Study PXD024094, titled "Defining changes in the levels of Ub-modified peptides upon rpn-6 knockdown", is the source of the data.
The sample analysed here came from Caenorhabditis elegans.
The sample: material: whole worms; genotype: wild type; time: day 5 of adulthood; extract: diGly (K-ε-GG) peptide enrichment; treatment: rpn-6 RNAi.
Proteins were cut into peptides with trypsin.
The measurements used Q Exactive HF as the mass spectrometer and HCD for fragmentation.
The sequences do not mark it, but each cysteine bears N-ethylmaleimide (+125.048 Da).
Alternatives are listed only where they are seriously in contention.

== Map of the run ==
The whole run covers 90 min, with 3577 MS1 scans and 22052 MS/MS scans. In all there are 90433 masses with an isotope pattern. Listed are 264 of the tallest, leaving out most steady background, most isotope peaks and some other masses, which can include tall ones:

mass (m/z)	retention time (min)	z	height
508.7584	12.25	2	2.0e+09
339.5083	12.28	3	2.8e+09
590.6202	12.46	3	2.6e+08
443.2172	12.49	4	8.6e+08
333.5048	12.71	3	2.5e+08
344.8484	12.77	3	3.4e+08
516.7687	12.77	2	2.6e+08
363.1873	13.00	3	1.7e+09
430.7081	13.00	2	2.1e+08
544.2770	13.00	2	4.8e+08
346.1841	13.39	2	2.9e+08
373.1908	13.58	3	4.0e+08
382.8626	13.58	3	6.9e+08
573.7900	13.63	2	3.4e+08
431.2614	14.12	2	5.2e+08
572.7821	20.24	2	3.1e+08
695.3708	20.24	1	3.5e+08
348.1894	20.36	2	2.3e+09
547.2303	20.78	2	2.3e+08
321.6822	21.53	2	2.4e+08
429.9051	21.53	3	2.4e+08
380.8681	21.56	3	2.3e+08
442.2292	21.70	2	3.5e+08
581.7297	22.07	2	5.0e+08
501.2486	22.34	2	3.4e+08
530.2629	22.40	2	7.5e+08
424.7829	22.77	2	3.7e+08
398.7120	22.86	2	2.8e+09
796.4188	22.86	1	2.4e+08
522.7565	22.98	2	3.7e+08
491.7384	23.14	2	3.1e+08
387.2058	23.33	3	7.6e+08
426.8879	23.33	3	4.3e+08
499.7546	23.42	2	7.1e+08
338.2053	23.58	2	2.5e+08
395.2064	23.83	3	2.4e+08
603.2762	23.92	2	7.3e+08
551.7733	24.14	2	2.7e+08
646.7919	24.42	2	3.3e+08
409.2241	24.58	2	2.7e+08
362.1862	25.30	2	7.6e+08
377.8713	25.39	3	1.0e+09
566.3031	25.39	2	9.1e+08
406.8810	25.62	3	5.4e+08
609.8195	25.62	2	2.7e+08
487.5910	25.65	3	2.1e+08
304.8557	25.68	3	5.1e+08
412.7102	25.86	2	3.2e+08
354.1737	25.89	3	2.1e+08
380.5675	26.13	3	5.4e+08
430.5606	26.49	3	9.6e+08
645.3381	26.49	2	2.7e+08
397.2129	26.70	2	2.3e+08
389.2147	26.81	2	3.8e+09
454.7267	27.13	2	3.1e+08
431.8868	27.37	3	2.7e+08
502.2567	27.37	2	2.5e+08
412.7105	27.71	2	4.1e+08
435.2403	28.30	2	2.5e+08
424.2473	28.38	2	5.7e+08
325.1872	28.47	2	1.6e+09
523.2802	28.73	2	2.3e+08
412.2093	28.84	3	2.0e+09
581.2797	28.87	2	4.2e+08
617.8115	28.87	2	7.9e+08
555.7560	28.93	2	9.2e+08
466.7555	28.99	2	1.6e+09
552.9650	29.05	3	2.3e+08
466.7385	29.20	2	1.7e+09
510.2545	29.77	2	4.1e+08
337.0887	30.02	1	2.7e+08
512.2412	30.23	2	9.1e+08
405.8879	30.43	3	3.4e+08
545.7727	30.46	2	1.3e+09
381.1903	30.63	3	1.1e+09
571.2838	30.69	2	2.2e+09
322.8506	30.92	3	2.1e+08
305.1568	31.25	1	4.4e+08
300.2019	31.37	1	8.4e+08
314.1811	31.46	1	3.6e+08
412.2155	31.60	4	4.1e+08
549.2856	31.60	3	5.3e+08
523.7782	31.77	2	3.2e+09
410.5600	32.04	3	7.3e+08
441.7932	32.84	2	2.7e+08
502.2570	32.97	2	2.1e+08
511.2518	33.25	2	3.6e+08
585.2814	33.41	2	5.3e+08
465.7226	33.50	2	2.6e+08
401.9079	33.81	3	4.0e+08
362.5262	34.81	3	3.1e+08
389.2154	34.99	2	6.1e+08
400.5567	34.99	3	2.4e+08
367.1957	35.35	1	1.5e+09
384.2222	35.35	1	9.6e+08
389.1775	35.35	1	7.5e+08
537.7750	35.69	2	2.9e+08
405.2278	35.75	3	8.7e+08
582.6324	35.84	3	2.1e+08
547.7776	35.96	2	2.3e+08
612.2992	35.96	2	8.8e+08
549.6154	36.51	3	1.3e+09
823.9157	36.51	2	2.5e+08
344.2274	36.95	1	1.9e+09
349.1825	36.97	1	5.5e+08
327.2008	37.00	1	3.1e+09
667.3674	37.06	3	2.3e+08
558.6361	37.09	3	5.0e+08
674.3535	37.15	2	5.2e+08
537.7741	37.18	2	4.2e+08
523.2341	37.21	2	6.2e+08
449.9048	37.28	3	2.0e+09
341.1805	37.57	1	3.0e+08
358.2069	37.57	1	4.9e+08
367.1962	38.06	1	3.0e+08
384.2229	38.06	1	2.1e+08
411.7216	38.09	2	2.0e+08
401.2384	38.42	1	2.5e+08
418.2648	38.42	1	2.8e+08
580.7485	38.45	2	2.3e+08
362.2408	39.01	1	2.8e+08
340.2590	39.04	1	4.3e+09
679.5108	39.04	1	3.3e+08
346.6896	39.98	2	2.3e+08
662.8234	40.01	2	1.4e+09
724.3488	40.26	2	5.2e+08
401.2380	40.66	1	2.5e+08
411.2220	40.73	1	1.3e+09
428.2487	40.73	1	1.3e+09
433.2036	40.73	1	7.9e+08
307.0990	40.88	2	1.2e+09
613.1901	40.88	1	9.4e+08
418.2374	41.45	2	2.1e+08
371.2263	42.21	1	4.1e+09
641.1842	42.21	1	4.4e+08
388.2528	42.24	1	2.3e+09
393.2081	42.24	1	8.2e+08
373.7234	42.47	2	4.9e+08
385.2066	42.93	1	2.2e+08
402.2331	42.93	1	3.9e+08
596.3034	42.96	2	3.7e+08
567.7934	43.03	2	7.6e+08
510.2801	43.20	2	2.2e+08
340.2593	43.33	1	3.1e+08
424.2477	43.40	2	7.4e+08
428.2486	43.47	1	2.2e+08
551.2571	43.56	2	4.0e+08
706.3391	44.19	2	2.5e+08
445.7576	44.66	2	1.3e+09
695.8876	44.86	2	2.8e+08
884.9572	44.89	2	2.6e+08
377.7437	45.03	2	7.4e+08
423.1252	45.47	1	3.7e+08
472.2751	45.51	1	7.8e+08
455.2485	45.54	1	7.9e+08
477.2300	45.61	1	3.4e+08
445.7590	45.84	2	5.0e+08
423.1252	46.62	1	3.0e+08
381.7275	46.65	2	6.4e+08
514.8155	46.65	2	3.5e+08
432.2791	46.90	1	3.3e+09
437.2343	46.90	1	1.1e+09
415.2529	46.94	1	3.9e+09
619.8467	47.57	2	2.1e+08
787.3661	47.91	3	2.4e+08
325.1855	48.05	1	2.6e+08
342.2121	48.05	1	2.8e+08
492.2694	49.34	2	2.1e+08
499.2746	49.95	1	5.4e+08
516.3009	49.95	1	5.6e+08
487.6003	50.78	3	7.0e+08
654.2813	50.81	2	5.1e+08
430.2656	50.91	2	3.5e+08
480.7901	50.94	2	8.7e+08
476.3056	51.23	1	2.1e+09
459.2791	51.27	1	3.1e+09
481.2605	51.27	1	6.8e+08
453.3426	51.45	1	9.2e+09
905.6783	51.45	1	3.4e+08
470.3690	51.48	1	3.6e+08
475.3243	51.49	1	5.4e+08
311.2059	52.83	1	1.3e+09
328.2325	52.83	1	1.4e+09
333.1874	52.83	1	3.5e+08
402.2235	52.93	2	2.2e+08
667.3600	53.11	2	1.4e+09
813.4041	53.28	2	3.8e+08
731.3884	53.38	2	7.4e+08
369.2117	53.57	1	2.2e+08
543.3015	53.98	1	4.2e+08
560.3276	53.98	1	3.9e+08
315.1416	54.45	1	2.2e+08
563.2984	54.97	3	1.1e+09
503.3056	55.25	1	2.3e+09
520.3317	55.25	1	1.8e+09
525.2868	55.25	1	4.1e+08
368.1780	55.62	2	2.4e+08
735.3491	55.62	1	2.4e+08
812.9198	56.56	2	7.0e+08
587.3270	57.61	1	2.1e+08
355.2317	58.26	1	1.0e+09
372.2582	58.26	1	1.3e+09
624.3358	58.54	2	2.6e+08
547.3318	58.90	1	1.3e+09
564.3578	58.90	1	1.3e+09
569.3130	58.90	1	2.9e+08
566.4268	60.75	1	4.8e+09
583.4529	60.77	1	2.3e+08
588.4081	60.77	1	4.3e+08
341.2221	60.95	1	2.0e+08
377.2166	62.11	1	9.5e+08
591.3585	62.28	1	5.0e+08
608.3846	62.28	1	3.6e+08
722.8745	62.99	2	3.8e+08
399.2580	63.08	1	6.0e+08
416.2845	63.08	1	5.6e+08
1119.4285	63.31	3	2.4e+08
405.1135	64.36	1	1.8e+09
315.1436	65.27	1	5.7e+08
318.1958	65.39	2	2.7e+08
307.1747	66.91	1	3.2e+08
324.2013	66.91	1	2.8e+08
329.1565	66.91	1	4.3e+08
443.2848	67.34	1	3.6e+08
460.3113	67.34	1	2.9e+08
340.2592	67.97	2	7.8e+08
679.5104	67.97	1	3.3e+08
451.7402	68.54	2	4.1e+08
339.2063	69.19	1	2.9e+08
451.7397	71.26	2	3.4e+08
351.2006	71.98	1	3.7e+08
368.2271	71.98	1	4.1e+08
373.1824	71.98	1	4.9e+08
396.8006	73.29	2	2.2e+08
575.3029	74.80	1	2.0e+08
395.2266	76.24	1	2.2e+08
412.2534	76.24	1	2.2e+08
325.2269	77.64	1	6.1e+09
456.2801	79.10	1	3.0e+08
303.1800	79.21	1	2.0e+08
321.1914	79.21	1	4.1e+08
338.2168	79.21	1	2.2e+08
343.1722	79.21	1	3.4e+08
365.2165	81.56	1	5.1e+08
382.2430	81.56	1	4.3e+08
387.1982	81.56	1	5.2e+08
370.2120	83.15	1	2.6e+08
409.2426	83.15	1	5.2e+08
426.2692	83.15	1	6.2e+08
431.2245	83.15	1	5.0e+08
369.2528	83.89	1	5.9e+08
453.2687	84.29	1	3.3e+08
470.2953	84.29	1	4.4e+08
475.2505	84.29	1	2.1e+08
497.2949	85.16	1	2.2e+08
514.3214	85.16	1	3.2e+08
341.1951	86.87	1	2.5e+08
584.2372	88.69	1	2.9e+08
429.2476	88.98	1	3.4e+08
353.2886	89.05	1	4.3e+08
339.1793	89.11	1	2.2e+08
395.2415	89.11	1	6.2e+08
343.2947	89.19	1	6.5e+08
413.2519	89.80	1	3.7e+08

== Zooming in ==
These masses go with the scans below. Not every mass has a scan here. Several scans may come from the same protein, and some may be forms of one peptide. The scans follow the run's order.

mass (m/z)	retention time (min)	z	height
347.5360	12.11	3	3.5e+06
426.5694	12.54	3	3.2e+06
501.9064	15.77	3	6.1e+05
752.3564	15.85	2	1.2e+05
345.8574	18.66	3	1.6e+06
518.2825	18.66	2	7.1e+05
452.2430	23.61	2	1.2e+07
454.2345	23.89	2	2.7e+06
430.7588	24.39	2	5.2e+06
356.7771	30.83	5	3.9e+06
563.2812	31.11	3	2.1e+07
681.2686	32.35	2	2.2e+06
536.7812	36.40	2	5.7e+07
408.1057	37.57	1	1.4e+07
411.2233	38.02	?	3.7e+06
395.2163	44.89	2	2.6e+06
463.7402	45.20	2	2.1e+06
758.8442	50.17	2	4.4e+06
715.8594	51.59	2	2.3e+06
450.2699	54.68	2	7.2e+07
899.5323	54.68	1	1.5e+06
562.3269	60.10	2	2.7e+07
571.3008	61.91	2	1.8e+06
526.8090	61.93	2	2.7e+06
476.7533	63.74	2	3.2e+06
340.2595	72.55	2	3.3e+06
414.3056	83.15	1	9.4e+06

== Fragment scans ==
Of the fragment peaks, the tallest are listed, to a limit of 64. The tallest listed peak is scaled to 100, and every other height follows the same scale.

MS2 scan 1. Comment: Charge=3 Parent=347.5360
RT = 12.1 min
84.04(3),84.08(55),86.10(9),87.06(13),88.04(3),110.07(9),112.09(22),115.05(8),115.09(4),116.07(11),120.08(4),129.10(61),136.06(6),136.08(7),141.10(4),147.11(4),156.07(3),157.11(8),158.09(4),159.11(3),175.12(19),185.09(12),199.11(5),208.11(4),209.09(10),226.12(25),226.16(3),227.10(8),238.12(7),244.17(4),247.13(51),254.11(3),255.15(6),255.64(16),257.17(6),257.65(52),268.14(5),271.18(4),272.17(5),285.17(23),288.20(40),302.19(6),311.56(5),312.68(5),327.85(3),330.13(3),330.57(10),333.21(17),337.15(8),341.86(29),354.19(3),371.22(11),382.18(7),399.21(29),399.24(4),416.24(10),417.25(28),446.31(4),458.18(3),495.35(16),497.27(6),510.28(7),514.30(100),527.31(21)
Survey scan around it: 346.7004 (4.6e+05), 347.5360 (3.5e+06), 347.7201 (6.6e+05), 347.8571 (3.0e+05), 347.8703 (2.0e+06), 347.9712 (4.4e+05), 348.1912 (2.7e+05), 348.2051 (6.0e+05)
Fragment matches: {"y1+": 175.12, "y2+": 288.20, "y3+": 417.25, "y4+": 514.30, "y4++": 257.65, "b2+": 285.17, "b3+": 399.21, "b4+": 527.31, "b5++": 312.68, "y1-H2O+": 157.11, "y1-NH3+": 158.09, "y2-NH3+": 271.18, "y3-H2O+": 399.24, "y4-NH3+": 497.27, "b2-NH3+": 268.14, "b3-NH3+": 382.18, "b4-NH3+": 510.28, "b4-H2O++": 255.15, "b4-NH3++": 255.64, "a2+": 257.17, "a3+": 371.22, "parent-NH3+++": 341.86, "PE-CO internal": 199.11, "PE-H2O internal": 209.09, "KP internal": 226.16, "PE internal": 227.10, "immonium E-H2O": 84.04, "immonium K-NH3": 84.08, "immonium L/I": 86.10, "immonium N": 87.06, "immonium R-NH3": 112.09}
Best match: RQNKPELR
Estimated confidence: high, 99%
Protein: Vitellogenin-5 (vit-5, P06125) (or a close relative)

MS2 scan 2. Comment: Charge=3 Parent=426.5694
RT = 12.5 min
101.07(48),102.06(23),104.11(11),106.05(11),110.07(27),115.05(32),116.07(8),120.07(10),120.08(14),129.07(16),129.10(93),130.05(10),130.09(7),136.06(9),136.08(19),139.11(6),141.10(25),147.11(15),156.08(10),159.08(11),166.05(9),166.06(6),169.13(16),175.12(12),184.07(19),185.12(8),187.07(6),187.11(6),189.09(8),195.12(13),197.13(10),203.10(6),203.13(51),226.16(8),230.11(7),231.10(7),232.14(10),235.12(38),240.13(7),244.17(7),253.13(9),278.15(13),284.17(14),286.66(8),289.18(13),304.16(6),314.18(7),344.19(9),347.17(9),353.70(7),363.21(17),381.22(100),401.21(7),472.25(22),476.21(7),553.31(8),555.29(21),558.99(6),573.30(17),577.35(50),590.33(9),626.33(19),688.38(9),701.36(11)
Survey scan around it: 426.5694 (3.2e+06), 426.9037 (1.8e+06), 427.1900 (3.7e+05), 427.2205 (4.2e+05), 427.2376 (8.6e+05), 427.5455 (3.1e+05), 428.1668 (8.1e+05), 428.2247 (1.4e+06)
Fragment matches: {"y1+": 147.11, "y2+": 284.17, "y3+": 381.22, "y5+": 577.35, "y5++": 289.18, "b2+": 344.19, "b3+": 401.21, "b4+": 472.25, "b5+": 573.30, "b6+": 701.36, "y1-H2O+": 129.10, "y1-NH3+": 130.09, "y3-H2O+": 363.21, "y6-NH3+": 688.38, "b5-H2O+": 555.29, "b5-H2O++": 278.15, "TGA internal": 230.11, "immonium Q": 101.07, "immonium H": 110.07}
Best match: K[GG]TGATQPVPHK
Estimated confidence: high, 99%
Protein: Small ribosomal subunit protein eS8 (rps-8, P48156)

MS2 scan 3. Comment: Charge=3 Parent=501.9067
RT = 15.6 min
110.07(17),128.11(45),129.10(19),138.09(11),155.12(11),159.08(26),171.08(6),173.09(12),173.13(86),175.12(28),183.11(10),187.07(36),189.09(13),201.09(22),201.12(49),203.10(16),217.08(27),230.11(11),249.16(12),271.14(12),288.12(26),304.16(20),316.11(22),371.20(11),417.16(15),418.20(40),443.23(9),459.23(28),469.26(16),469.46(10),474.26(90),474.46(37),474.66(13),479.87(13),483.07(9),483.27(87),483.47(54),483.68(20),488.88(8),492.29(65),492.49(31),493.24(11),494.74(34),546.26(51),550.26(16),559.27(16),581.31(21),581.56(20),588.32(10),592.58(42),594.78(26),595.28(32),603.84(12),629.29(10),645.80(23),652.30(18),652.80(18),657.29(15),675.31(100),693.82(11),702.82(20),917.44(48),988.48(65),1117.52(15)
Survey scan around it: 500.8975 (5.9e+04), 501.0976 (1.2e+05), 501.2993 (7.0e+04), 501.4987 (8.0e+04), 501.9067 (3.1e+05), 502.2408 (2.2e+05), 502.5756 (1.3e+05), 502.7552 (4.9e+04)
Fragment matches: {"y1+": 175.12, "y2+": 304.16, "y3+": 418.20, "y4+": 546.26, "y5+": 675.31, "y6+": 917.44, "y6++": 459.23, "y7+": 988.48, "y7++": 494.74, "y8+": 1117.52, "y8++": 559.27, "y9++": 594.78, "y10++": 652.30, "y11++": 702.82, "b2+": 201.12, "y5-H2O+": 657.29, "y8-H2O++": 550.26, "y11-H2O++": 693.82, "b2-H2O+": 183.11, "a2+": 173.13, "DA-CO internal": 159.08, "AE-CO internal": 173.09, "DA internal": 187.07, "TD-CO internal": 189.09, "AE internal": 201.09, "TD internal": 217.08, "TDA internal": 288.12, "DAE internal": 316.11, "TDAE internal": 417.16, "EAK[GG] internal": 443.23, "y10++ M+1": 652.80}
Best match: VTDAEAK[GG]EQNER
Estimated confidence: high, 99%
Protein: E1 ubiquitin-activating enzyme (uba-1, Q27481)

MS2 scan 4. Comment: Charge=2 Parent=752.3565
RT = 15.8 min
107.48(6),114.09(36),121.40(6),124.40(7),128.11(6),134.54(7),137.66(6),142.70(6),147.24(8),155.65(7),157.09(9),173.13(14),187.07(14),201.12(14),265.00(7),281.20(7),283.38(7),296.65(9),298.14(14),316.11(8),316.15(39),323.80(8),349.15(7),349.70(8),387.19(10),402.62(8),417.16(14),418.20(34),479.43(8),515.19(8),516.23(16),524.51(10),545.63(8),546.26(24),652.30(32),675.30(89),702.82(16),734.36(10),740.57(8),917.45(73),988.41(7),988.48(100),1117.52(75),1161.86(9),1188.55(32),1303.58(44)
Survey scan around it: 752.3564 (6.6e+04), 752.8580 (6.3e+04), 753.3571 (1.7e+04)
The same neutral mass as scan 3, at another charge and at about the same time. Recurring here: that scan's y3+, y4+, y5+, y6+, y7+, y8+, y10++ and y11++.
Fragment matches: {"y3+": 418.20, "y4+": 546.26, "y5+": 675.30, "y6+": 917.45, "y7+": 988.48, "y8+": 1117.52, "y9+": 1188.55, "y10+": 1303.58, "y10++": 652.30, "y11++": 702.82, "b2+": 201.12, "b3+": 316.15, "b4+": 387.19, "b5+": 516.23, "b3-H2O+": 298.14, "a2+": 173.13, "DA internal": 187.07, "DAE internal": 316.11, "TDAE internal": 417.16}
Best match: VTDAEAK[GG]EQNER
Estimated confidence: high, 99%
Protein: E1 ubiquitin-activating enzyme (uba-1, Q27481)

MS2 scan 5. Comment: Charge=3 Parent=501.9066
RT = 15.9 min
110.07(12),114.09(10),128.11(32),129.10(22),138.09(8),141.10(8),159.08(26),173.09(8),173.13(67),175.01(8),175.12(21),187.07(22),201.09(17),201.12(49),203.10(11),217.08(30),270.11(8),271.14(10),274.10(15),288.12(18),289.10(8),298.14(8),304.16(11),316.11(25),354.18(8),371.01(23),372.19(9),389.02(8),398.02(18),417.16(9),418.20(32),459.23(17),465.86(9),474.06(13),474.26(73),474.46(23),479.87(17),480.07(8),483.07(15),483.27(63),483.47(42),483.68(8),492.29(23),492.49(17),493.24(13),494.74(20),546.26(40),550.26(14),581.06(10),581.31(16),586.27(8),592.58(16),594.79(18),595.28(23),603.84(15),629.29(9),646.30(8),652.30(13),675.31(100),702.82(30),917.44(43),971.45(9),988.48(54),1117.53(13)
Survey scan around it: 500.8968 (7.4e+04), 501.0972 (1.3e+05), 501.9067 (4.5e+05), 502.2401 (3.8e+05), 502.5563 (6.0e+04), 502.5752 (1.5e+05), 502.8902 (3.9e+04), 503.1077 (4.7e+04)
Same precursor as scan 3 and at about the same time. Shared peaks include scan 3's y6+, y6++, y7+, y7++, y8+, y9++, y10++ and y11++.
Fragment matches: {"y1+": 175.12, "y2+": 304.16, "y3+": 418.20, "y4+": 546.26, "y5+": 675.31, "y6+": 917.44, "y6++": 459.23, "y7+": 988.48, "y7++": 494.74, "y8+": 1117.53, "y9++": 594.79, "y10++": 652.30, "y11++": 702.82, "b2+": 201.12, "y7-NH3+": 971.45, "y8-H2O++": 550.26, "y9-NH3++": 586.27, "b3-H2O+": 298.14, "a2+": 173.13, "DA-CO internal": 159.08, "AE-CO internal": 173.09, "DA internal": 187.07, "AE internal": 201.09, "TD internal": 217.08, "TDA-H2O internal": 270.11, "TDA internal": 288.12, "DAE internal": 316.11, "K[GG]E-H2O internal": 354.18, "K[GG]E internal": 372.19, "TDAE internal": 417.16}
Best match: VTDAEAK[GG]EQNER
Estimated confidence: high, 99%
Protein: E1 ubiquitin-activating enzyme (uba-1, Q27481)

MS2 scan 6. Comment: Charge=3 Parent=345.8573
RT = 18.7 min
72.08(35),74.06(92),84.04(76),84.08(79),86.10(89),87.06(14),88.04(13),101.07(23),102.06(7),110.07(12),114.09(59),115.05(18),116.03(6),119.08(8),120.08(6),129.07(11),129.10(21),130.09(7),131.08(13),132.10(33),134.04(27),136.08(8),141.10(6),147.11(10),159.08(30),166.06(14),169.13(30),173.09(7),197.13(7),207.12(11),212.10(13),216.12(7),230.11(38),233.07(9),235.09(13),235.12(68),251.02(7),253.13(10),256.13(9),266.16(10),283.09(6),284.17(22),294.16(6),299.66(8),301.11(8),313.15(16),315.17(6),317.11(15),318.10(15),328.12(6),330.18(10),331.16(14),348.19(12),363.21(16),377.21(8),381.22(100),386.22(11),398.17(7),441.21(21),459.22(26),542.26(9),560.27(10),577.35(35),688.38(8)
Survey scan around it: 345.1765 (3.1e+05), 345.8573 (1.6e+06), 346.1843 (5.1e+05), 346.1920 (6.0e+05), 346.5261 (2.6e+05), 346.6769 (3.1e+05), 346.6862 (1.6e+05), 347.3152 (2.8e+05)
Against scan 2, the neutral mass is about 242.14 Da lighter. Shared peaks include scan 2's y1+, y2+, y3+ and y5+. Shifted by that mass: scan 2's b3+ to 159.08 (b2+ here), b4+ to 230.11 (b3+ here), b5+ to 331.16 (b4+ here), b6+ to 459.22 (b5+ here).
Fragment matches: {"y1+": 147.11, "y1++": 74.06, "y2+": 284.17, "y3+": 381.22, "y5+": 577.35, "b2+": 159.08, "b3+": 230.11, "b4+": 331.16, "b5+": 459.22, "y1-H2O+": 129.10, "y1-NH3+": 130.09, "y2-H2O+": 266.16, "y3-H2O+": 363.21, "y6-NH3+": 688.38, "b3-H2O+": 212.10, "b4-H2O+": 313.15, "b5-H2O+": 441.21, "a2+": 131.08, "immonium V": 72.08, "immonium Q-NH3": 84.04, "immonium K-NH3": 84.08, "immonium Q": 101.07, "immonium H": 110.07}
Best match: TGATQPVPHK
Estimated confidence: high, 99%
Protein: Small ribosomal subunit protein eS8 (rps-8, P48156)

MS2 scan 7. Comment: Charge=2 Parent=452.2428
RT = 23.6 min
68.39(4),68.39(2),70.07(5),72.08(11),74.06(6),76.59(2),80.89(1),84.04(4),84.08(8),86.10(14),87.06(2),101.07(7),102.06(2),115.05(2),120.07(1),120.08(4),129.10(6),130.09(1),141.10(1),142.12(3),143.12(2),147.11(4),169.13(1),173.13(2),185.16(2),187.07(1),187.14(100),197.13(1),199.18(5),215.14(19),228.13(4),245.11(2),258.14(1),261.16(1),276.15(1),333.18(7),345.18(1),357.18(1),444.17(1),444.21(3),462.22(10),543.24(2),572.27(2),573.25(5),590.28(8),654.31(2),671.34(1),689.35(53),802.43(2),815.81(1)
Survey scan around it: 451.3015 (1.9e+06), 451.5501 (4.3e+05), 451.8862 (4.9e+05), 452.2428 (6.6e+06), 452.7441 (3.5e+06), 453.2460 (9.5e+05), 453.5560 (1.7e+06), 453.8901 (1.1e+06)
Fragment matches: {"y1+": 147.11, "y2+": 276.15, "y3+": 333.18, "y4+": 462.22, "y5+": 590.28, "y6+": 689.35, "y6++": 345.18, "y7+": 802.43, "b2+": 215.14, "y1-H2O+": 129.10, "y1-NH3+": 130.09, "y2-H2O+": 258.14, "y4-H2O+": 444.21, "y5-H2O+": 572.27, "y5-NH3+": 573.25, "y6-H2O+": 671.34, "b2-H2O+": 197.13, "a1+": 74.06, "a2+": 187.14, "EG internal": 187.07, "VQ internal": 228.13, "VQE internal": 357.18, "QEGE internal": 444.17, "immonium V": 72.08, "immonium E-H2O": 84.04, "immonium K-NH3": 84.08, "immonium L/I": 86.10, "immonium Q": 101.07, "immonium E": 102.06}
Best match: TIVQEGEK
Estimated confidence: high, 99%
Protein: Vitellogenin-5 (vit-5, P06125) (or a close relative)

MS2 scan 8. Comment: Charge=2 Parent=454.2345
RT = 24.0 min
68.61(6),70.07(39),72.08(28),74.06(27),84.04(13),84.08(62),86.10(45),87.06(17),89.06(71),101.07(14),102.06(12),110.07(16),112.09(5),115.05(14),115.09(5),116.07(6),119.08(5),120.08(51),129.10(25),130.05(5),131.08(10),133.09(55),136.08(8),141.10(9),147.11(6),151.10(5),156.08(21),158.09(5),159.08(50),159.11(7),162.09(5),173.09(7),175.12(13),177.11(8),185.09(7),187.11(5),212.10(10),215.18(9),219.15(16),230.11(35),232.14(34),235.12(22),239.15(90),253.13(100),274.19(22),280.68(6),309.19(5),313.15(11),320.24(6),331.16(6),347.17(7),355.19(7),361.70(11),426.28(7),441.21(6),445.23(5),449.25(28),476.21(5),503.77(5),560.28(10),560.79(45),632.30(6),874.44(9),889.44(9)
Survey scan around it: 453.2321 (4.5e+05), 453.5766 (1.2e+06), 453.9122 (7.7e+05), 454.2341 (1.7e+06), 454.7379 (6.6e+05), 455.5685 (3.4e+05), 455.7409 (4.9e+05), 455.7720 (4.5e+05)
Relative to scan 6, the neutral mass is about 128.10 Da lighter. Recurring here: that scan's b2+, b3+ and b4+. Shifted by that mass: that scan's y2+ to 156.08 (y1+ here), y3+ to 253.13 (y2+ here), y5+ to 449.25 (y4+ here).
Fragment matches: {"y1+": 156.08, "y2+": 253.13, "y4+": 449.25, "b2+": 159.08, "b3+": 230.11, "b4+": 331.16, "y2-H2O+": 235.12, "y5-NH3+": 560.28, "b3-H2O+": 212.10, "b4-H2O+": 313.15, "b5-H2O+": 441.21, "a1+": 74.06, "a2+": 131.08, "parent-H2O++": 445.23, "immonium P": 70.07, "immonium V": 72.08, "immonium Q-NH3": 84.04, "immonium Q": 101.07, "immonium H": 110.07}
Best match: TGATQPVPH
Estimated confidence: high, 99%
Protein: Small ribosomal subunit protein eS8 (rps-8, P48156)

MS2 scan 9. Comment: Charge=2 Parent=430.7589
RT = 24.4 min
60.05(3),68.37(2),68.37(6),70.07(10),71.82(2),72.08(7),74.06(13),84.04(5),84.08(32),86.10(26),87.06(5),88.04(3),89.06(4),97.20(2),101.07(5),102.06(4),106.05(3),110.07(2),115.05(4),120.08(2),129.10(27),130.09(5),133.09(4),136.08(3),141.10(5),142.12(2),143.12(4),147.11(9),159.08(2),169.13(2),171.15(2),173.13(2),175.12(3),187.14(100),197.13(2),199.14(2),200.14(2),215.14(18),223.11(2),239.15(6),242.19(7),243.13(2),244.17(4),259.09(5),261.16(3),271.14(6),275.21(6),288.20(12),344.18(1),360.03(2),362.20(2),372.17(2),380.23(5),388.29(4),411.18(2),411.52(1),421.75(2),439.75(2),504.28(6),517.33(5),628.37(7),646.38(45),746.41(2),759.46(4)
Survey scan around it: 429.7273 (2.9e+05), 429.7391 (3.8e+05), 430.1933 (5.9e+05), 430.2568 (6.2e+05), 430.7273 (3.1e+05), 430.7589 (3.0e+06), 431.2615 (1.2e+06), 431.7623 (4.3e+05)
Fragment matches: {"y1+": 147.11, "y2+": 275.21, "y3+": 388.29, "y4+": 517.33, "y5+": 646.38, "y6+": 759.46, "y6++": 380.23, "b2+": 215.14, "b3+": 344.18, "y1-H2O+": 129.10, "y1-NH3+": 130.09, "y5-H2O+": 628.37, "b2-H2O+": 197.13, "a1+": 74.06, "a2+": 187.14, "parent-H2O++": 421.75, "LK internal": 242.19, "IE internal": 243.13, "EE internal": 259.09, "IEE internal": 372.17, "immonium E-H2O": 84.04, "immonium K-NH3": 84.08, "immonium L/I": 86.10, "immonium E": 102.06}
Best match: TIEELKK
Estimated confidence: high, 99%
Protein: Vitellogenin-5 (vit-5, P06125) (or a close relative)

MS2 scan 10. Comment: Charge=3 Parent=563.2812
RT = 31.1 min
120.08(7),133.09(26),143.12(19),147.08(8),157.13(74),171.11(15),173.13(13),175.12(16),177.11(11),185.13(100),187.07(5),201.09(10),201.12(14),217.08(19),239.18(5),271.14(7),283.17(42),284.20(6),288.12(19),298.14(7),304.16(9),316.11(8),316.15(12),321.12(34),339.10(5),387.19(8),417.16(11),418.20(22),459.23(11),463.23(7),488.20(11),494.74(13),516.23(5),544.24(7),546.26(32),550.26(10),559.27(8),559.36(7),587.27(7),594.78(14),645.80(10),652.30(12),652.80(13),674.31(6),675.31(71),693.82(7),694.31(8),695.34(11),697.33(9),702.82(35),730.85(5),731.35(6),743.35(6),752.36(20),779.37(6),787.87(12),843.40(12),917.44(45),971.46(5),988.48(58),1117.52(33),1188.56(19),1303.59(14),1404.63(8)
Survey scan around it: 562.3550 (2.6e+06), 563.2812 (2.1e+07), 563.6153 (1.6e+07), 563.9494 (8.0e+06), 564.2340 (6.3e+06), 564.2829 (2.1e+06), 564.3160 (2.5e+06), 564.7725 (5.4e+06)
Compared with scan 4, this peptide measures about 184.12 Da heavier. Shared peaks include that scan's y5+, y6+, y7+, y8+, y9+, y10+, y10++ and y11++.
Fragment matches: {"y1+": 175.12, "y2+": 304.16, "y3+": 418.20, "y4+": 546.26, "y5+": 675.31, "y6+": 917.44, "y6++": 459.23, "y7+": 988.48, "y7++": 494.74, "y8+": 1117.52, "y8++": 559.27, "y9+": 1188.56, "y9++": 594.78, "y10+": 1303.59, "y10++": 652.30, "y11+": 1404.63, "y11++": 702.82, "y12++": 752.36, "y13++": 787.87, "b2+": 185.13, "b3+": 284.20, "y7-NH3+": 971.46, "y8-H2O++": 550.26, "y11-H2O++": 693.82, "y11-NH3++": 694.31, "y12-H2O++": 743.35, "a2+": 157.13, "AV-CO internal": 143.12, "AV internal": 171.11, "VT-CO internal": 173.13, "DA internal": 187.07, "AE internal": 201.09, "VT internal": 201.12, "TD internal": 217.08, "TDA internal": 288.12, "VTD-H2O internal": 298.14, "DAE internal": 316.11, "VTD internal": 316.15, "AVTD internal": 387.19, "TDAE internal": 417.16, "y10++ M+1": 652.80}
Best match: IAVTDAEAK[GG]EQNER
Estimated confidence: high, 99%
Protein: E1 ubiquitin-activating enzyme (uba-1, Q27481)

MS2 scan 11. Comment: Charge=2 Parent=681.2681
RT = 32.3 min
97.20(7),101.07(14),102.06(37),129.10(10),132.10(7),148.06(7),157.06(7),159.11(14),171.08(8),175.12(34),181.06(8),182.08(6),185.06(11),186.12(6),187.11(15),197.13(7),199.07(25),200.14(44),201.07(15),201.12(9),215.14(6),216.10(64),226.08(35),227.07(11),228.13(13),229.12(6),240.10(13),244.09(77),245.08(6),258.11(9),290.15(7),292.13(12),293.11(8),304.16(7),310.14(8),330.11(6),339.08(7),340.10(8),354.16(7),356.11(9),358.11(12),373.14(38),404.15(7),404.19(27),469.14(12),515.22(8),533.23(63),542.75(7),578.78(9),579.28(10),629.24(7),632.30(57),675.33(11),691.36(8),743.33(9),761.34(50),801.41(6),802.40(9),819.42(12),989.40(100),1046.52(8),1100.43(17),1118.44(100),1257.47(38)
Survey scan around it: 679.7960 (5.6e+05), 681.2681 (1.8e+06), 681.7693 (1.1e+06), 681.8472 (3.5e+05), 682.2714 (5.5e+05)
Fragment matches: {"y1+": 175.12, "y2+": 290.15, "y3+": 404.19, "y4+": 533.23, "y5+": 632.30, "y6+": 761.34, "y7+": 989.40, "y8+": 1118.44, "b2+": 244.09, "b3+": 373.14, "y4-H2O+": 515.22, "y6-H2O+": 743.33, "y8-H2O+": 1100.43, "b2-H2O+": 226.08, "b2-NH3+": 227.07, "b3-NH3+": 356.11, "a2+": 216.10, "EV-CO internal": 201.12, "EV internal": 229.12, "EC-CO internal": 330.11, "EC-H2O internal": 340.10, "EC internal": 358.11, "immonium E": 102.06}
Best match: NEECEVENDR
Estimated confidence: high, 99%
Protein: Vitellogenin-5 (vit-5, P06125) (or a close relative)

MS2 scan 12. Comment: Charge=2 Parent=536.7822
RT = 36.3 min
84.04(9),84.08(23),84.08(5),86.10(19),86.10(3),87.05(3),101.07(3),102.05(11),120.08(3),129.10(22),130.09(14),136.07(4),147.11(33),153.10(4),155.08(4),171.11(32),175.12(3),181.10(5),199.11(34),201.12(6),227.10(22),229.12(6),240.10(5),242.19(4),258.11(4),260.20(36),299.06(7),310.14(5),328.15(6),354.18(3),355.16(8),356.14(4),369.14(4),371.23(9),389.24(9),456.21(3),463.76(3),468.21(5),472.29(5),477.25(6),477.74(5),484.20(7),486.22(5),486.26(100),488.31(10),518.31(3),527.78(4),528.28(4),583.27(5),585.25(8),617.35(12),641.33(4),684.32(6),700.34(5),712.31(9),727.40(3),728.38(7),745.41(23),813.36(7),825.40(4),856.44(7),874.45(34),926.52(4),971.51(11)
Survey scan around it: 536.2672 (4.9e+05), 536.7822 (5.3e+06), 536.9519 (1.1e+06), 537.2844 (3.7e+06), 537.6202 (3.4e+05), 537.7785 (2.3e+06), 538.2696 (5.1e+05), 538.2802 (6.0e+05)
Fragment matches: {"y1+": 147.11, "y2+": 260.20, "y3+": 389.24, "y4+": 488.31, "y5+": 617.35, "y6+": 745.41, "y7+": 874.45, "y8+": 971.51, "y8++": 486.26, "b2+": 199.11, "b3+": 328.15, "b4+": 456.21, "b5+": 585.25, "b6+": 684.32, "b7+": 813.36, "y1-H2O+": 129.10, "y1-NH3+": 130.09, "y2-H2O+": 242.19, "y3-H2O+": 371.23, "y6-H2O+": 727.40, "y6-NH3+": 728.38, "y7-H2O+": 856.44, "y8-H2O++": 477.25, "y8-NH3++": 477.74, "b2-H2O+": 181.10, "b3-H2O+": 310.14, "a2+": 171.11, "parent-H2O++": 527.78, "EV-CO internal": 201.12, "PE internal": 227.10, "EV internal": 229.12, "EQ-H2O internal": 240.10, "EQ internal": 258.11, "PEQ internal": 355.16, "PEQE internal": 484.20, "EQEV internal": 486.22, "PEQEV internal": 583.27, "PEQEVE internal": 712.31, "immonium E-H2O": 84.04, "immonium K-NH3": 84.08, "immonium L/I": 86.10, "immonium Q": 101.07, "immonium E": 102.05, "parent-H2O++ M+1": 528.28}
Best match: TPEQEVELK
Estimated confidence: high, 99%
Protein: Vitellogenin-5 (vit-5, P06125) (or a close relative)

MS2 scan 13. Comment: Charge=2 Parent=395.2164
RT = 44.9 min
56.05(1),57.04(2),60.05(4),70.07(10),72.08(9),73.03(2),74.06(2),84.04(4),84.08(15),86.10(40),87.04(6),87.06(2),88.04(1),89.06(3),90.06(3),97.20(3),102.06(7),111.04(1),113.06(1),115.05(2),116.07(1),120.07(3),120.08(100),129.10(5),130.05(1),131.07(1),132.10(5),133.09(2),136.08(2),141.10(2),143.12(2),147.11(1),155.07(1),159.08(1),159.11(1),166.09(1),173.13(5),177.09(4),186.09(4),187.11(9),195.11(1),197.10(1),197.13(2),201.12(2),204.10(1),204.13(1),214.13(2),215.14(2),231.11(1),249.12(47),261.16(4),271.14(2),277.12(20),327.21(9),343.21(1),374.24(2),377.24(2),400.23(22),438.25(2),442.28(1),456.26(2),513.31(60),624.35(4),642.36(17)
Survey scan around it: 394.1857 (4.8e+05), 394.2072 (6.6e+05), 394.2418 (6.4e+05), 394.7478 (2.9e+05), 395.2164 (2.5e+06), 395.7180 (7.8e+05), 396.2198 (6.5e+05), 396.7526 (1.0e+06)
Fragment matches: {"y1+": 90.06, "y2+": 187.11, "y3+": 343.21, "y4+": 400.23, "y5+": 513.31, "y6+": 642.36, "b2+": 277.12, "y6-H2O+": 624.35, "a2+": 249.12, "GR internal": 214.13, "LGR internal": 327.21, "ELGR internal": 456.26, "immonium P": 70.07, "immonium E-H2O": 84.04, "immonium L/I": 86.10, "immonium E": 102.06, "immonium F": 120.08}
Best match: FELGRPA
Estimated confidence: high, 99%
Protein: Small ribosomal subunit protein eS8 (rps-8, P48156)

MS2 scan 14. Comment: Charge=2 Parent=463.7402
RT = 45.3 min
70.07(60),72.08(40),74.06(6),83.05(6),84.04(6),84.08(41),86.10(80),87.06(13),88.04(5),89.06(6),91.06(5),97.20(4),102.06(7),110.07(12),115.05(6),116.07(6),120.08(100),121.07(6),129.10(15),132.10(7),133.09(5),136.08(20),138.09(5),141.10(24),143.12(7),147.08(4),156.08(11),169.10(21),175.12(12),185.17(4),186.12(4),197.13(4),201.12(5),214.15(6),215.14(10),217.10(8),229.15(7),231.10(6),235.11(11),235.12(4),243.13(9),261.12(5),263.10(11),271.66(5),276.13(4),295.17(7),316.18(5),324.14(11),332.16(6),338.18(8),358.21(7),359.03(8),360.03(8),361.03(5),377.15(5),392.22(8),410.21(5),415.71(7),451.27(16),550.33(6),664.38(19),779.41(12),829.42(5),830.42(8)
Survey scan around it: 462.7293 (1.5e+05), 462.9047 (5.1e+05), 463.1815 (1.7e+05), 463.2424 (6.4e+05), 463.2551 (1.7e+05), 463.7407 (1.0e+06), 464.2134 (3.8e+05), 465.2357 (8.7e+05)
Fragment matches: {"y1+": 175.12, "y2+": 338.18, "y3+": 451.27, "y4+": 550.33, "y5+": 664.38, "y6+": 779.41, "b2+": 263.10, "b3+": 377.15, "a2+": 235.11, "immonium V": 72.08, "immonium L/I": 86.10, "immonium N": 87.06, "immonium D": 88.04, "immonium F": 120.08, "immonium Y": 136.08}
Best match: FDNVIYR
Estimated confidence: fairly high, 90%
Protein: Vitellogenin-5 (vit-5, P06125) (or a close relative)

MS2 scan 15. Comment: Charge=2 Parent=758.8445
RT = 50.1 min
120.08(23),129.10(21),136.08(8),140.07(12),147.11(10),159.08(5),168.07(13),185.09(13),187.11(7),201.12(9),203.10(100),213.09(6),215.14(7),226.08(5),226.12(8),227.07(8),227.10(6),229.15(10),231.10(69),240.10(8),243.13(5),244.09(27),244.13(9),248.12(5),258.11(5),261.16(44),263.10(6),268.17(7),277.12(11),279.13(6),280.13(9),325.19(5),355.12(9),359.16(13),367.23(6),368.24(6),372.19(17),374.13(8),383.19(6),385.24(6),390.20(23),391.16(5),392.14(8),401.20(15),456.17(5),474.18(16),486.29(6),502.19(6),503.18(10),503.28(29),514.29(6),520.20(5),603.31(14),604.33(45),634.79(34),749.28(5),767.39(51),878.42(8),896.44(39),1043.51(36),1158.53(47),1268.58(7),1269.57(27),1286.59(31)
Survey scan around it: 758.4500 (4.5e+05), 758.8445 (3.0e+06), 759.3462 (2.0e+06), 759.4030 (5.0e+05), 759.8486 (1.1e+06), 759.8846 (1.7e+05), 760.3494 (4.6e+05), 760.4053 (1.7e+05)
Fragment matches: {"y1+": 147.11, "y2+": 261.16, "y3+": 390.20, "y4+": 503.28, "y5+": 604.33, "y6+": 767.39, "y7+": 896.44, "y8+": 1043.51, "y9+": 1158.53, "y10+": 1286.59, "b2+": 231.10, "b3+": 359.16, "b4+": 474.18, "y1-H2O+": 129.10, "y2-NH3+": 244.13, "y3-H2O+": 372.19, "y7-H2O+": 878.42, "y10-H2O+": 1268.58, "y10-NH3+": 1269.57, "y10-H2O++": 634.79, "b2-H2O+": 213.09, "b4-H2O+": 456.17, "a2+": 203.10, "TL internal": 215.14, "EQ-H2O internal": 240.10, "LE internal": 243.13, "QD internal": 244.09, "EQ internal": 258.11, "DF internal": 263.10, "FE internal": 277.12, "DFE-H2O internal": 374.13, "QDF internal": 391.16, "DFE internal": 392.14, "EQDF internal": 520.20, "immonium F": 120.08, "immonium Y": 136.08}
Best match: TEQDFEYTLENK
Estimated confidence: high, 99%
Protein: Vitellogenin-5 (vit-5, P06125)

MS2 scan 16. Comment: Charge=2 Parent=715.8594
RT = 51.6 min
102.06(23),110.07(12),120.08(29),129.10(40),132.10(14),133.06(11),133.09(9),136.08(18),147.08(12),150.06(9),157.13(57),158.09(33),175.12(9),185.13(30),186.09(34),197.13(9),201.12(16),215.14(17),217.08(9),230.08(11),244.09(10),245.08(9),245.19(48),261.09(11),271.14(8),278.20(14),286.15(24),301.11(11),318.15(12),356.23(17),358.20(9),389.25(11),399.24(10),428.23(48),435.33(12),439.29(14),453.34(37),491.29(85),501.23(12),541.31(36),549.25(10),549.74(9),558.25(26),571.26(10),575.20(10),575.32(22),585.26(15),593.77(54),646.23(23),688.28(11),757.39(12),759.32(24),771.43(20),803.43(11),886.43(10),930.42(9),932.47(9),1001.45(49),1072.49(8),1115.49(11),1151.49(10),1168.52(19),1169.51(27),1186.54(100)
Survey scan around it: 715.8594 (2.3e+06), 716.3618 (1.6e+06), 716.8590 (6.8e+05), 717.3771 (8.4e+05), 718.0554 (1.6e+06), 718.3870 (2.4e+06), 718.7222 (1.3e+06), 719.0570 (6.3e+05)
Fragment matches: {"y1+": 132.10, "y2+": 245.19, "b2+": 186.09, "b3+": 428.23, "b4+": 541.31, "b6+": 757.39, "b7+": 886.43, "b8+": 1001.45, "b8++": 501.23, "b9+": 1115.49, "b9++": 558.25, "b10+": 1186.54, "b10++": 593.77, "b9-H2O++": 549.25, "b9-NH3++": 549.74, "b10-H2O+": 1168.52, "b10-NH3+": 1169.51, "b10-NH3++": 585.26, "a2+": 158.09, "AI-CO internal": 157.13, "AI internal": 185.13, "LS internal": 201.12, "SE internal": 217.08, "DN internal": 230.08, "ED internal": 245.08, "DNA internal": 301.11, "K[GG]L internal": 356.23, "immonium E": 102.06}
Best match: NAK[GG]LSEEDNAIL
Estimated confidence: high, 99%
Protein: Small ribosomal subunit protein eS8 (rps-8, P48156)

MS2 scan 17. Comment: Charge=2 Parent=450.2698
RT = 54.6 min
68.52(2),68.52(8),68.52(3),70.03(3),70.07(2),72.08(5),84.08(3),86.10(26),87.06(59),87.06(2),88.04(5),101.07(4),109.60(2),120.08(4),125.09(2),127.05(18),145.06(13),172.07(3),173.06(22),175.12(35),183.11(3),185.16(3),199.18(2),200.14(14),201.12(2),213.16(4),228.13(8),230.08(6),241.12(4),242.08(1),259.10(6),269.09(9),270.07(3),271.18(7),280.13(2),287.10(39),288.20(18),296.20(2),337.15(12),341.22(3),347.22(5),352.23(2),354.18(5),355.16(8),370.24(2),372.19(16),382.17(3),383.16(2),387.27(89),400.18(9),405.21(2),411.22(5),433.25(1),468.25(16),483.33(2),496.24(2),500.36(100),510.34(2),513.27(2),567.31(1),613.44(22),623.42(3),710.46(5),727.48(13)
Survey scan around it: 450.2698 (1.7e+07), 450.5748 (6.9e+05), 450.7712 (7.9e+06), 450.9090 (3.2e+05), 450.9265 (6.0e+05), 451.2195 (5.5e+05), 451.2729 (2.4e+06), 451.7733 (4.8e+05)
Fragment matches: {"y1+": 175.12, "y2+": 288.20, "y3+": 387.27, "y4+": 500.36, "y5+": 613.44, "y6+": 727.48, "b2+": 173.06, "b3+": 287.10, "b4+": 400.18, "b5+": 513.27, "y2-NH3+": 271.18, "y3-NH3+": 370.24, "y4-NH3+": 483.33, "y6-NH3+": 710.46, "b3-H2O+": 269.09, "b3-NH3+": 270.07, "b4-H2O+": 382.17, "b4-NH3+": 383.16, "b5-NH3+": 496.24, "a2+": 145.06, "a3+": 259.10, "a4+": 372.19, "IV-CO internal": 185.16, "NL-CO internal": 200.14, "IV internal": 213.16, "NL internal": 228.13, "DN internal": 230.08, "NLI internal": 341.22, "immonium V": 72.08, "immonium L/I": 86.10, "immonium N": 87.06, "immonium D": 88.04}
Best match: GDNLIVIR
Estimated confidence: high, 99%
Protein: Vitellogenin-5 (vit-5, P06125) (or a close relative)

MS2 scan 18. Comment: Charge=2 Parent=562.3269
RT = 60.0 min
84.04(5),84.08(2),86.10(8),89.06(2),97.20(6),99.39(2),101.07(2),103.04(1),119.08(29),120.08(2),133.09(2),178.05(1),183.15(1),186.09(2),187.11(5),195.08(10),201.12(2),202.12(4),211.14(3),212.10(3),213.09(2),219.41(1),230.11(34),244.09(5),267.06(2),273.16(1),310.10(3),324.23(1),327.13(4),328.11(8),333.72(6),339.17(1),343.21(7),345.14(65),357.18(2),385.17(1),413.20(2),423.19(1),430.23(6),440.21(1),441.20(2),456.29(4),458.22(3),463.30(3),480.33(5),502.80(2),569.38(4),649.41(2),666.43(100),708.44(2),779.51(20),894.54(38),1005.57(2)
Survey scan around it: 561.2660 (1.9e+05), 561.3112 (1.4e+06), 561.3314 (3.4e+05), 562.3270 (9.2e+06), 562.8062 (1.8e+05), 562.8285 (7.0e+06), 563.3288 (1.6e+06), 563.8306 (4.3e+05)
Fragment matches: {"y2+": 187.11, "y3+": 343.21, "y4+": 456.29, "y5+": 569.38, "y6+": 666.43, "y6++": 333.72, "y7+": 779.51, "y8+": 894.54, "b2+": 230.11, "b3+": 345.14, "b4+": 458.22, "y6-NH3+": 649.41, "y9-NH3+": 1005.57, "y9-H2O++": 502.80, "b2-H2O+": 212.10, "b2-NH3+": 213.09, "b3-H2O+": 327.13, "b3-NH3+": 328.11, "b4-H2O+": 440.21, "b4-NH3+": 441.20, "a2+": 202.12, "a4+": 430.23, "LP-CO internal": 183.15, "LP internal": 211.14, "QD internal": 244.09, "LPL internal": 324.23, "QDL internal": 357.18, "PLIR internal": 480.33, "immonium Q-NH3": 84.04, "immonium L/I": 86.10, "immonium Q": 101.07}
Best match: TQDLPLIRPA
Estimated confidence: high, 99%
Protein: Vitellogenin-5 (vit-5, P06125) (or a close relative)

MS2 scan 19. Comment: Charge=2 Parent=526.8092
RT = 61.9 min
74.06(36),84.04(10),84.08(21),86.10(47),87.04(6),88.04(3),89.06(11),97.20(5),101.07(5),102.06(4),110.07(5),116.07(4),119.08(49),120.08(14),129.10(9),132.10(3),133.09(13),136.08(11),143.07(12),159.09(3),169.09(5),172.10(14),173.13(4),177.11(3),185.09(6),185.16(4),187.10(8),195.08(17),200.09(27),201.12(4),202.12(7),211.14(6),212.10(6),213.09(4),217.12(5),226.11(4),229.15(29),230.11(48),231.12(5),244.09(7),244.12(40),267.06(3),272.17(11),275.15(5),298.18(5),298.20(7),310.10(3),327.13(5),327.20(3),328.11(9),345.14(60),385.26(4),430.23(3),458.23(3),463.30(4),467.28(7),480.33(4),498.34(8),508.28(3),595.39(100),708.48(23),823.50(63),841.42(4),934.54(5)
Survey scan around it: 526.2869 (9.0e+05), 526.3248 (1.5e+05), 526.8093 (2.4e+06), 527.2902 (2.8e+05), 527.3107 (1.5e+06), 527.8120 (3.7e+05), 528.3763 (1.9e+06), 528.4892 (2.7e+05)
Against scan 18, this peptide measures about 71.04 Da lighter. The peaks in common include scan 18's b2+, b3+ and b4+. Moved by the same mass: scan 18's y2+ to 116.07 (y1+ here), y3+ to 272.17 (y2+ here), y4+ to 385.26 (y3+ here), y5+ to 498.34 (y4+ here), y6+ to 595.39 (y5+ here).
Fragment matches: {"y1+": 116.07, "y2+": 272.17, "y3+": 385.26, "y4+": 498.34, "y5+": 595.39, "y5++": 298.20, "y6+": 708.48, "y7+": 823.50, "b2+": 230.11, "b3+": 345.14, "b4+": 458.23, "y4-H2O+": 480.33, "y8-NH3+": 934.54, "y8-H2O++": 467.28, "b2-H2O+": 212.10, "b2-NH3+": 213.09, "b3-H2O+": 327.13, "b3-NH3+": 328.11, "a1+": 74.06, "a2+": 202.12, "a4+": 430.23, "LP internal": 211.14, "QD internal": 244.09, "immonium Q-NH3": 84.04, "immonium L/I": 86.10, "immonium D": 88.04, "immonium Q": 101.07}
Best match: TQDLPLIRP
Estimated confidence: high, 99%
Protein: Vitellogenin-5 (vit-5, P06125) (or a close relative)

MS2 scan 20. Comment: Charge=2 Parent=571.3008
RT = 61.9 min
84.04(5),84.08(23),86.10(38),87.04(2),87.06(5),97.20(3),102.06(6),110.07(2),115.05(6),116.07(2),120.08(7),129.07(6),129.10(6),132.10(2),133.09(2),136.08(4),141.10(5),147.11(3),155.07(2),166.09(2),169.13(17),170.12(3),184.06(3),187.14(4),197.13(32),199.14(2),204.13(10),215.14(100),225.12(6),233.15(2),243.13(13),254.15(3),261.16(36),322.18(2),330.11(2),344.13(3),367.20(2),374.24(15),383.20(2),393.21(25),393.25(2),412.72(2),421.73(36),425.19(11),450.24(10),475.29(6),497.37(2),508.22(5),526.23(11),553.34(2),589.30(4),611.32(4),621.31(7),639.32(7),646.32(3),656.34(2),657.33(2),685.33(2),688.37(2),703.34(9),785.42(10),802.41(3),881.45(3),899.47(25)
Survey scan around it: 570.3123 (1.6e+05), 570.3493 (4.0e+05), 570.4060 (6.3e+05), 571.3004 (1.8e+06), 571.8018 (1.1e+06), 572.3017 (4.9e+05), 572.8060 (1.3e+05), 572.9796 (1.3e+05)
Fragment matches: {"y2+": 261.16, "y3+": 374.24, "y4+": 475.29, "y5+": 703.34, "y6+": 802.41, "y7+": 899.47, "y7++": 450.24, "b2+": 243.13, "y1-H2O+": 115.05, "y5-H2O+": 685.33, "b2-H2O+": 225.12, "b3-H2O+": 322.18, "a1+": 102.06, "a2+": 215.14, "PV-CO internal": 169.13, "PV internal": 197.13, "CT internal": 330.11, "PVC internal": 425.19, "PVCT internal": 526.23, "PVCTL internal": 639.32, "immonium E-H2O": 84.04, "immonium K-NH3": 84.08, "immonium L/I": 86.10, "immonium N": 87.06}
Best match: EIPVCTLKN
Estimated confidence: high, 99%
Protein: E1 ubiquitin-activating enzyme (uba-1, Q27481)

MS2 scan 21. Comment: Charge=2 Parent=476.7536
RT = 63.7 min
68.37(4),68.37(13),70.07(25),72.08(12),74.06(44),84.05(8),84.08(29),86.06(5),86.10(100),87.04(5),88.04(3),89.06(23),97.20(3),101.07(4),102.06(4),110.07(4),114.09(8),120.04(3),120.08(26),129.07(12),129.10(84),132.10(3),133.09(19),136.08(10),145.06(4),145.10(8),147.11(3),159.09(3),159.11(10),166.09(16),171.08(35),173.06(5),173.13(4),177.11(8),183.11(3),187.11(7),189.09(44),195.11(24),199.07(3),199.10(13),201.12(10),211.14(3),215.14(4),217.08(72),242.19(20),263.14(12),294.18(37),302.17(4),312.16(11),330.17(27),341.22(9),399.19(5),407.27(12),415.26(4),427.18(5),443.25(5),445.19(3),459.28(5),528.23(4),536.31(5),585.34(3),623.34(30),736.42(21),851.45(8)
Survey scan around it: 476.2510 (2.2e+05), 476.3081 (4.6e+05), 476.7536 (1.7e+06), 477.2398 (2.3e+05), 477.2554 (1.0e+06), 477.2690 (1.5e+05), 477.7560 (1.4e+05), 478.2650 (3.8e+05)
Fragment matches: {"y1+": 166.09, "y2+": 294.18, "y3+": 407.27, "y4+": 536.31, "y5+": 623.34, "y6+": 736.42, "y7+": 851.45, "b2+": 217.08, "b3+": 330.17, "b2-H2O+": 199.07, "b3-H2O+": 312.16, "b4-H2O+": 399.19, "b5-H2O+": 528.23, "a1+": 74.06, "a2+": 189.09, "a3+": 302.17, "LS-CO internal": 173.13, "LS-H2O internal": 183.11, "LS internal": 201.12, "IK internal": 242.19, "LSEI internal": 443.25, "DLSE internal": 445.19, "immonium E-H2O": 84.05, "immonium K-NH3": 84.08, "immonium L/I": 86.10, "immonium D": 88.04, "immonium E": 102.06, "immonium F": 120.08}
Best match: TDLSEIKF
Estimated confidence: high, 99%
Protein: Vitellogenin-5 (vit-5, P06125) (or a close relative)

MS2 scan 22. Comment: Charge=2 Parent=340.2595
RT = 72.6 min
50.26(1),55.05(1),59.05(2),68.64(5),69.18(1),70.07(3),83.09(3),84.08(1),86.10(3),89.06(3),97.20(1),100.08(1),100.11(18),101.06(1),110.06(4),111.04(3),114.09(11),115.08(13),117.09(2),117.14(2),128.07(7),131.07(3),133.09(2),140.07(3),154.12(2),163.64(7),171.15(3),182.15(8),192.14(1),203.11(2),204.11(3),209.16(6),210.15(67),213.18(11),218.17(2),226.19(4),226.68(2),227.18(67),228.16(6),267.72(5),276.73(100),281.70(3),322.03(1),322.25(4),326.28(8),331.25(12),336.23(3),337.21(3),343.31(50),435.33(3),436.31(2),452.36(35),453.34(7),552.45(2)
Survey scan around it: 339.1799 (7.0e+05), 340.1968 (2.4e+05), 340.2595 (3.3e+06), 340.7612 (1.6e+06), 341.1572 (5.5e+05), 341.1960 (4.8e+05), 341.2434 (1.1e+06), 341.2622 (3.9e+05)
Fragment matches: none
Best match: not identified

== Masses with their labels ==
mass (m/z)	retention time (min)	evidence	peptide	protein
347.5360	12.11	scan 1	RQNKPELR	vit-5 (or a close relative)
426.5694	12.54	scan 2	K[GG]TGATQPVPHK	rps-8
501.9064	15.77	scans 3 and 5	VTDAEAK[GG]EQNER	uba-1
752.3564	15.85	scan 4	VTDAEAK[GG]EQNER	uba-1
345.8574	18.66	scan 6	TGATQPVPHK	rps-8
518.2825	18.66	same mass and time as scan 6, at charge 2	TGATQPVPHK	rps-8
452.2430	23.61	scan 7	TIVQEGEK	vit-5 (or a close relative)
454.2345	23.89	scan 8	TGATQPVPH	rps-8
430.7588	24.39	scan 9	TIEELKK	vit-5 (or a close relative)
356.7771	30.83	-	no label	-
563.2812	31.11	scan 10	IAVTDAEAK[GG]EQNER	uba-1
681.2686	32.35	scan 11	NEECEVENDR	vit-5 (or a close relative)
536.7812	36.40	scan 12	TPEQEVELK	vit-5 (or a close relative)
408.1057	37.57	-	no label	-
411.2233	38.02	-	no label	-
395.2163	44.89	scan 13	FELGRPA	rps-8
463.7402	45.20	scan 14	FDNVIYR	vit-5 (or a close relative)
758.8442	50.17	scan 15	TEQDFEYTLENK	vit-5
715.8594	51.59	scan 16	NAK[GG]LSEEDNAIL	rps-8
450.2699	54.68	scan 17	GDNLIVIR	vit-5 (or a close relative)
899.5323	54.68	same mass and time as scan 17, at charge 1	GDNLIVIR	vit-5 (or a close relative)
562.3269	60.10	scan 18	TQDLPLIRPA	vit-5 (or a close relative)
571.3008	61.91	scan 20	EIPVCTLKN	uba-1
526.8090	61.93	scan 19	TQDLPLIRP	vit-5 (or a close relative)
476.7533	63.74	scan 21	TDLSEIKF	vit-5 (or a close relative)
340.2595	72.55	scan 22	no label	-
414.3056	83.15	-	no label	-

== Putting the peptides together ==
- Scans 1, 7, 9, 11, 12, 14, 15, 17, 18, 19 and 21: 11 peptides of Vitellogenin-5 (vit-5, P06125). These scans cover residues 187-194, 365-371, 473-482, 569-576, 1003-1014, 1032-1039, 1271-1279, 1318-1324, 1401-1408 and 1471-1480 of its 1603 residues. 10 of the peptides could also come from a close relative.
- Scans 2, 6, 8, 13 and 16: 5 peptides of Small ribosomal subunit protein eS8 (rps-8, P48156). These scans cover residues 13-23, 27-33 and 126-137 of its 208 residues.
- Scans 3, 4, 5, 10 and 20: 3 peptides of E1 ubiquitin-activating enzyme (uba-1, Q27481). These scans cover residues 677-685 and 857-870 of its 1113 residues.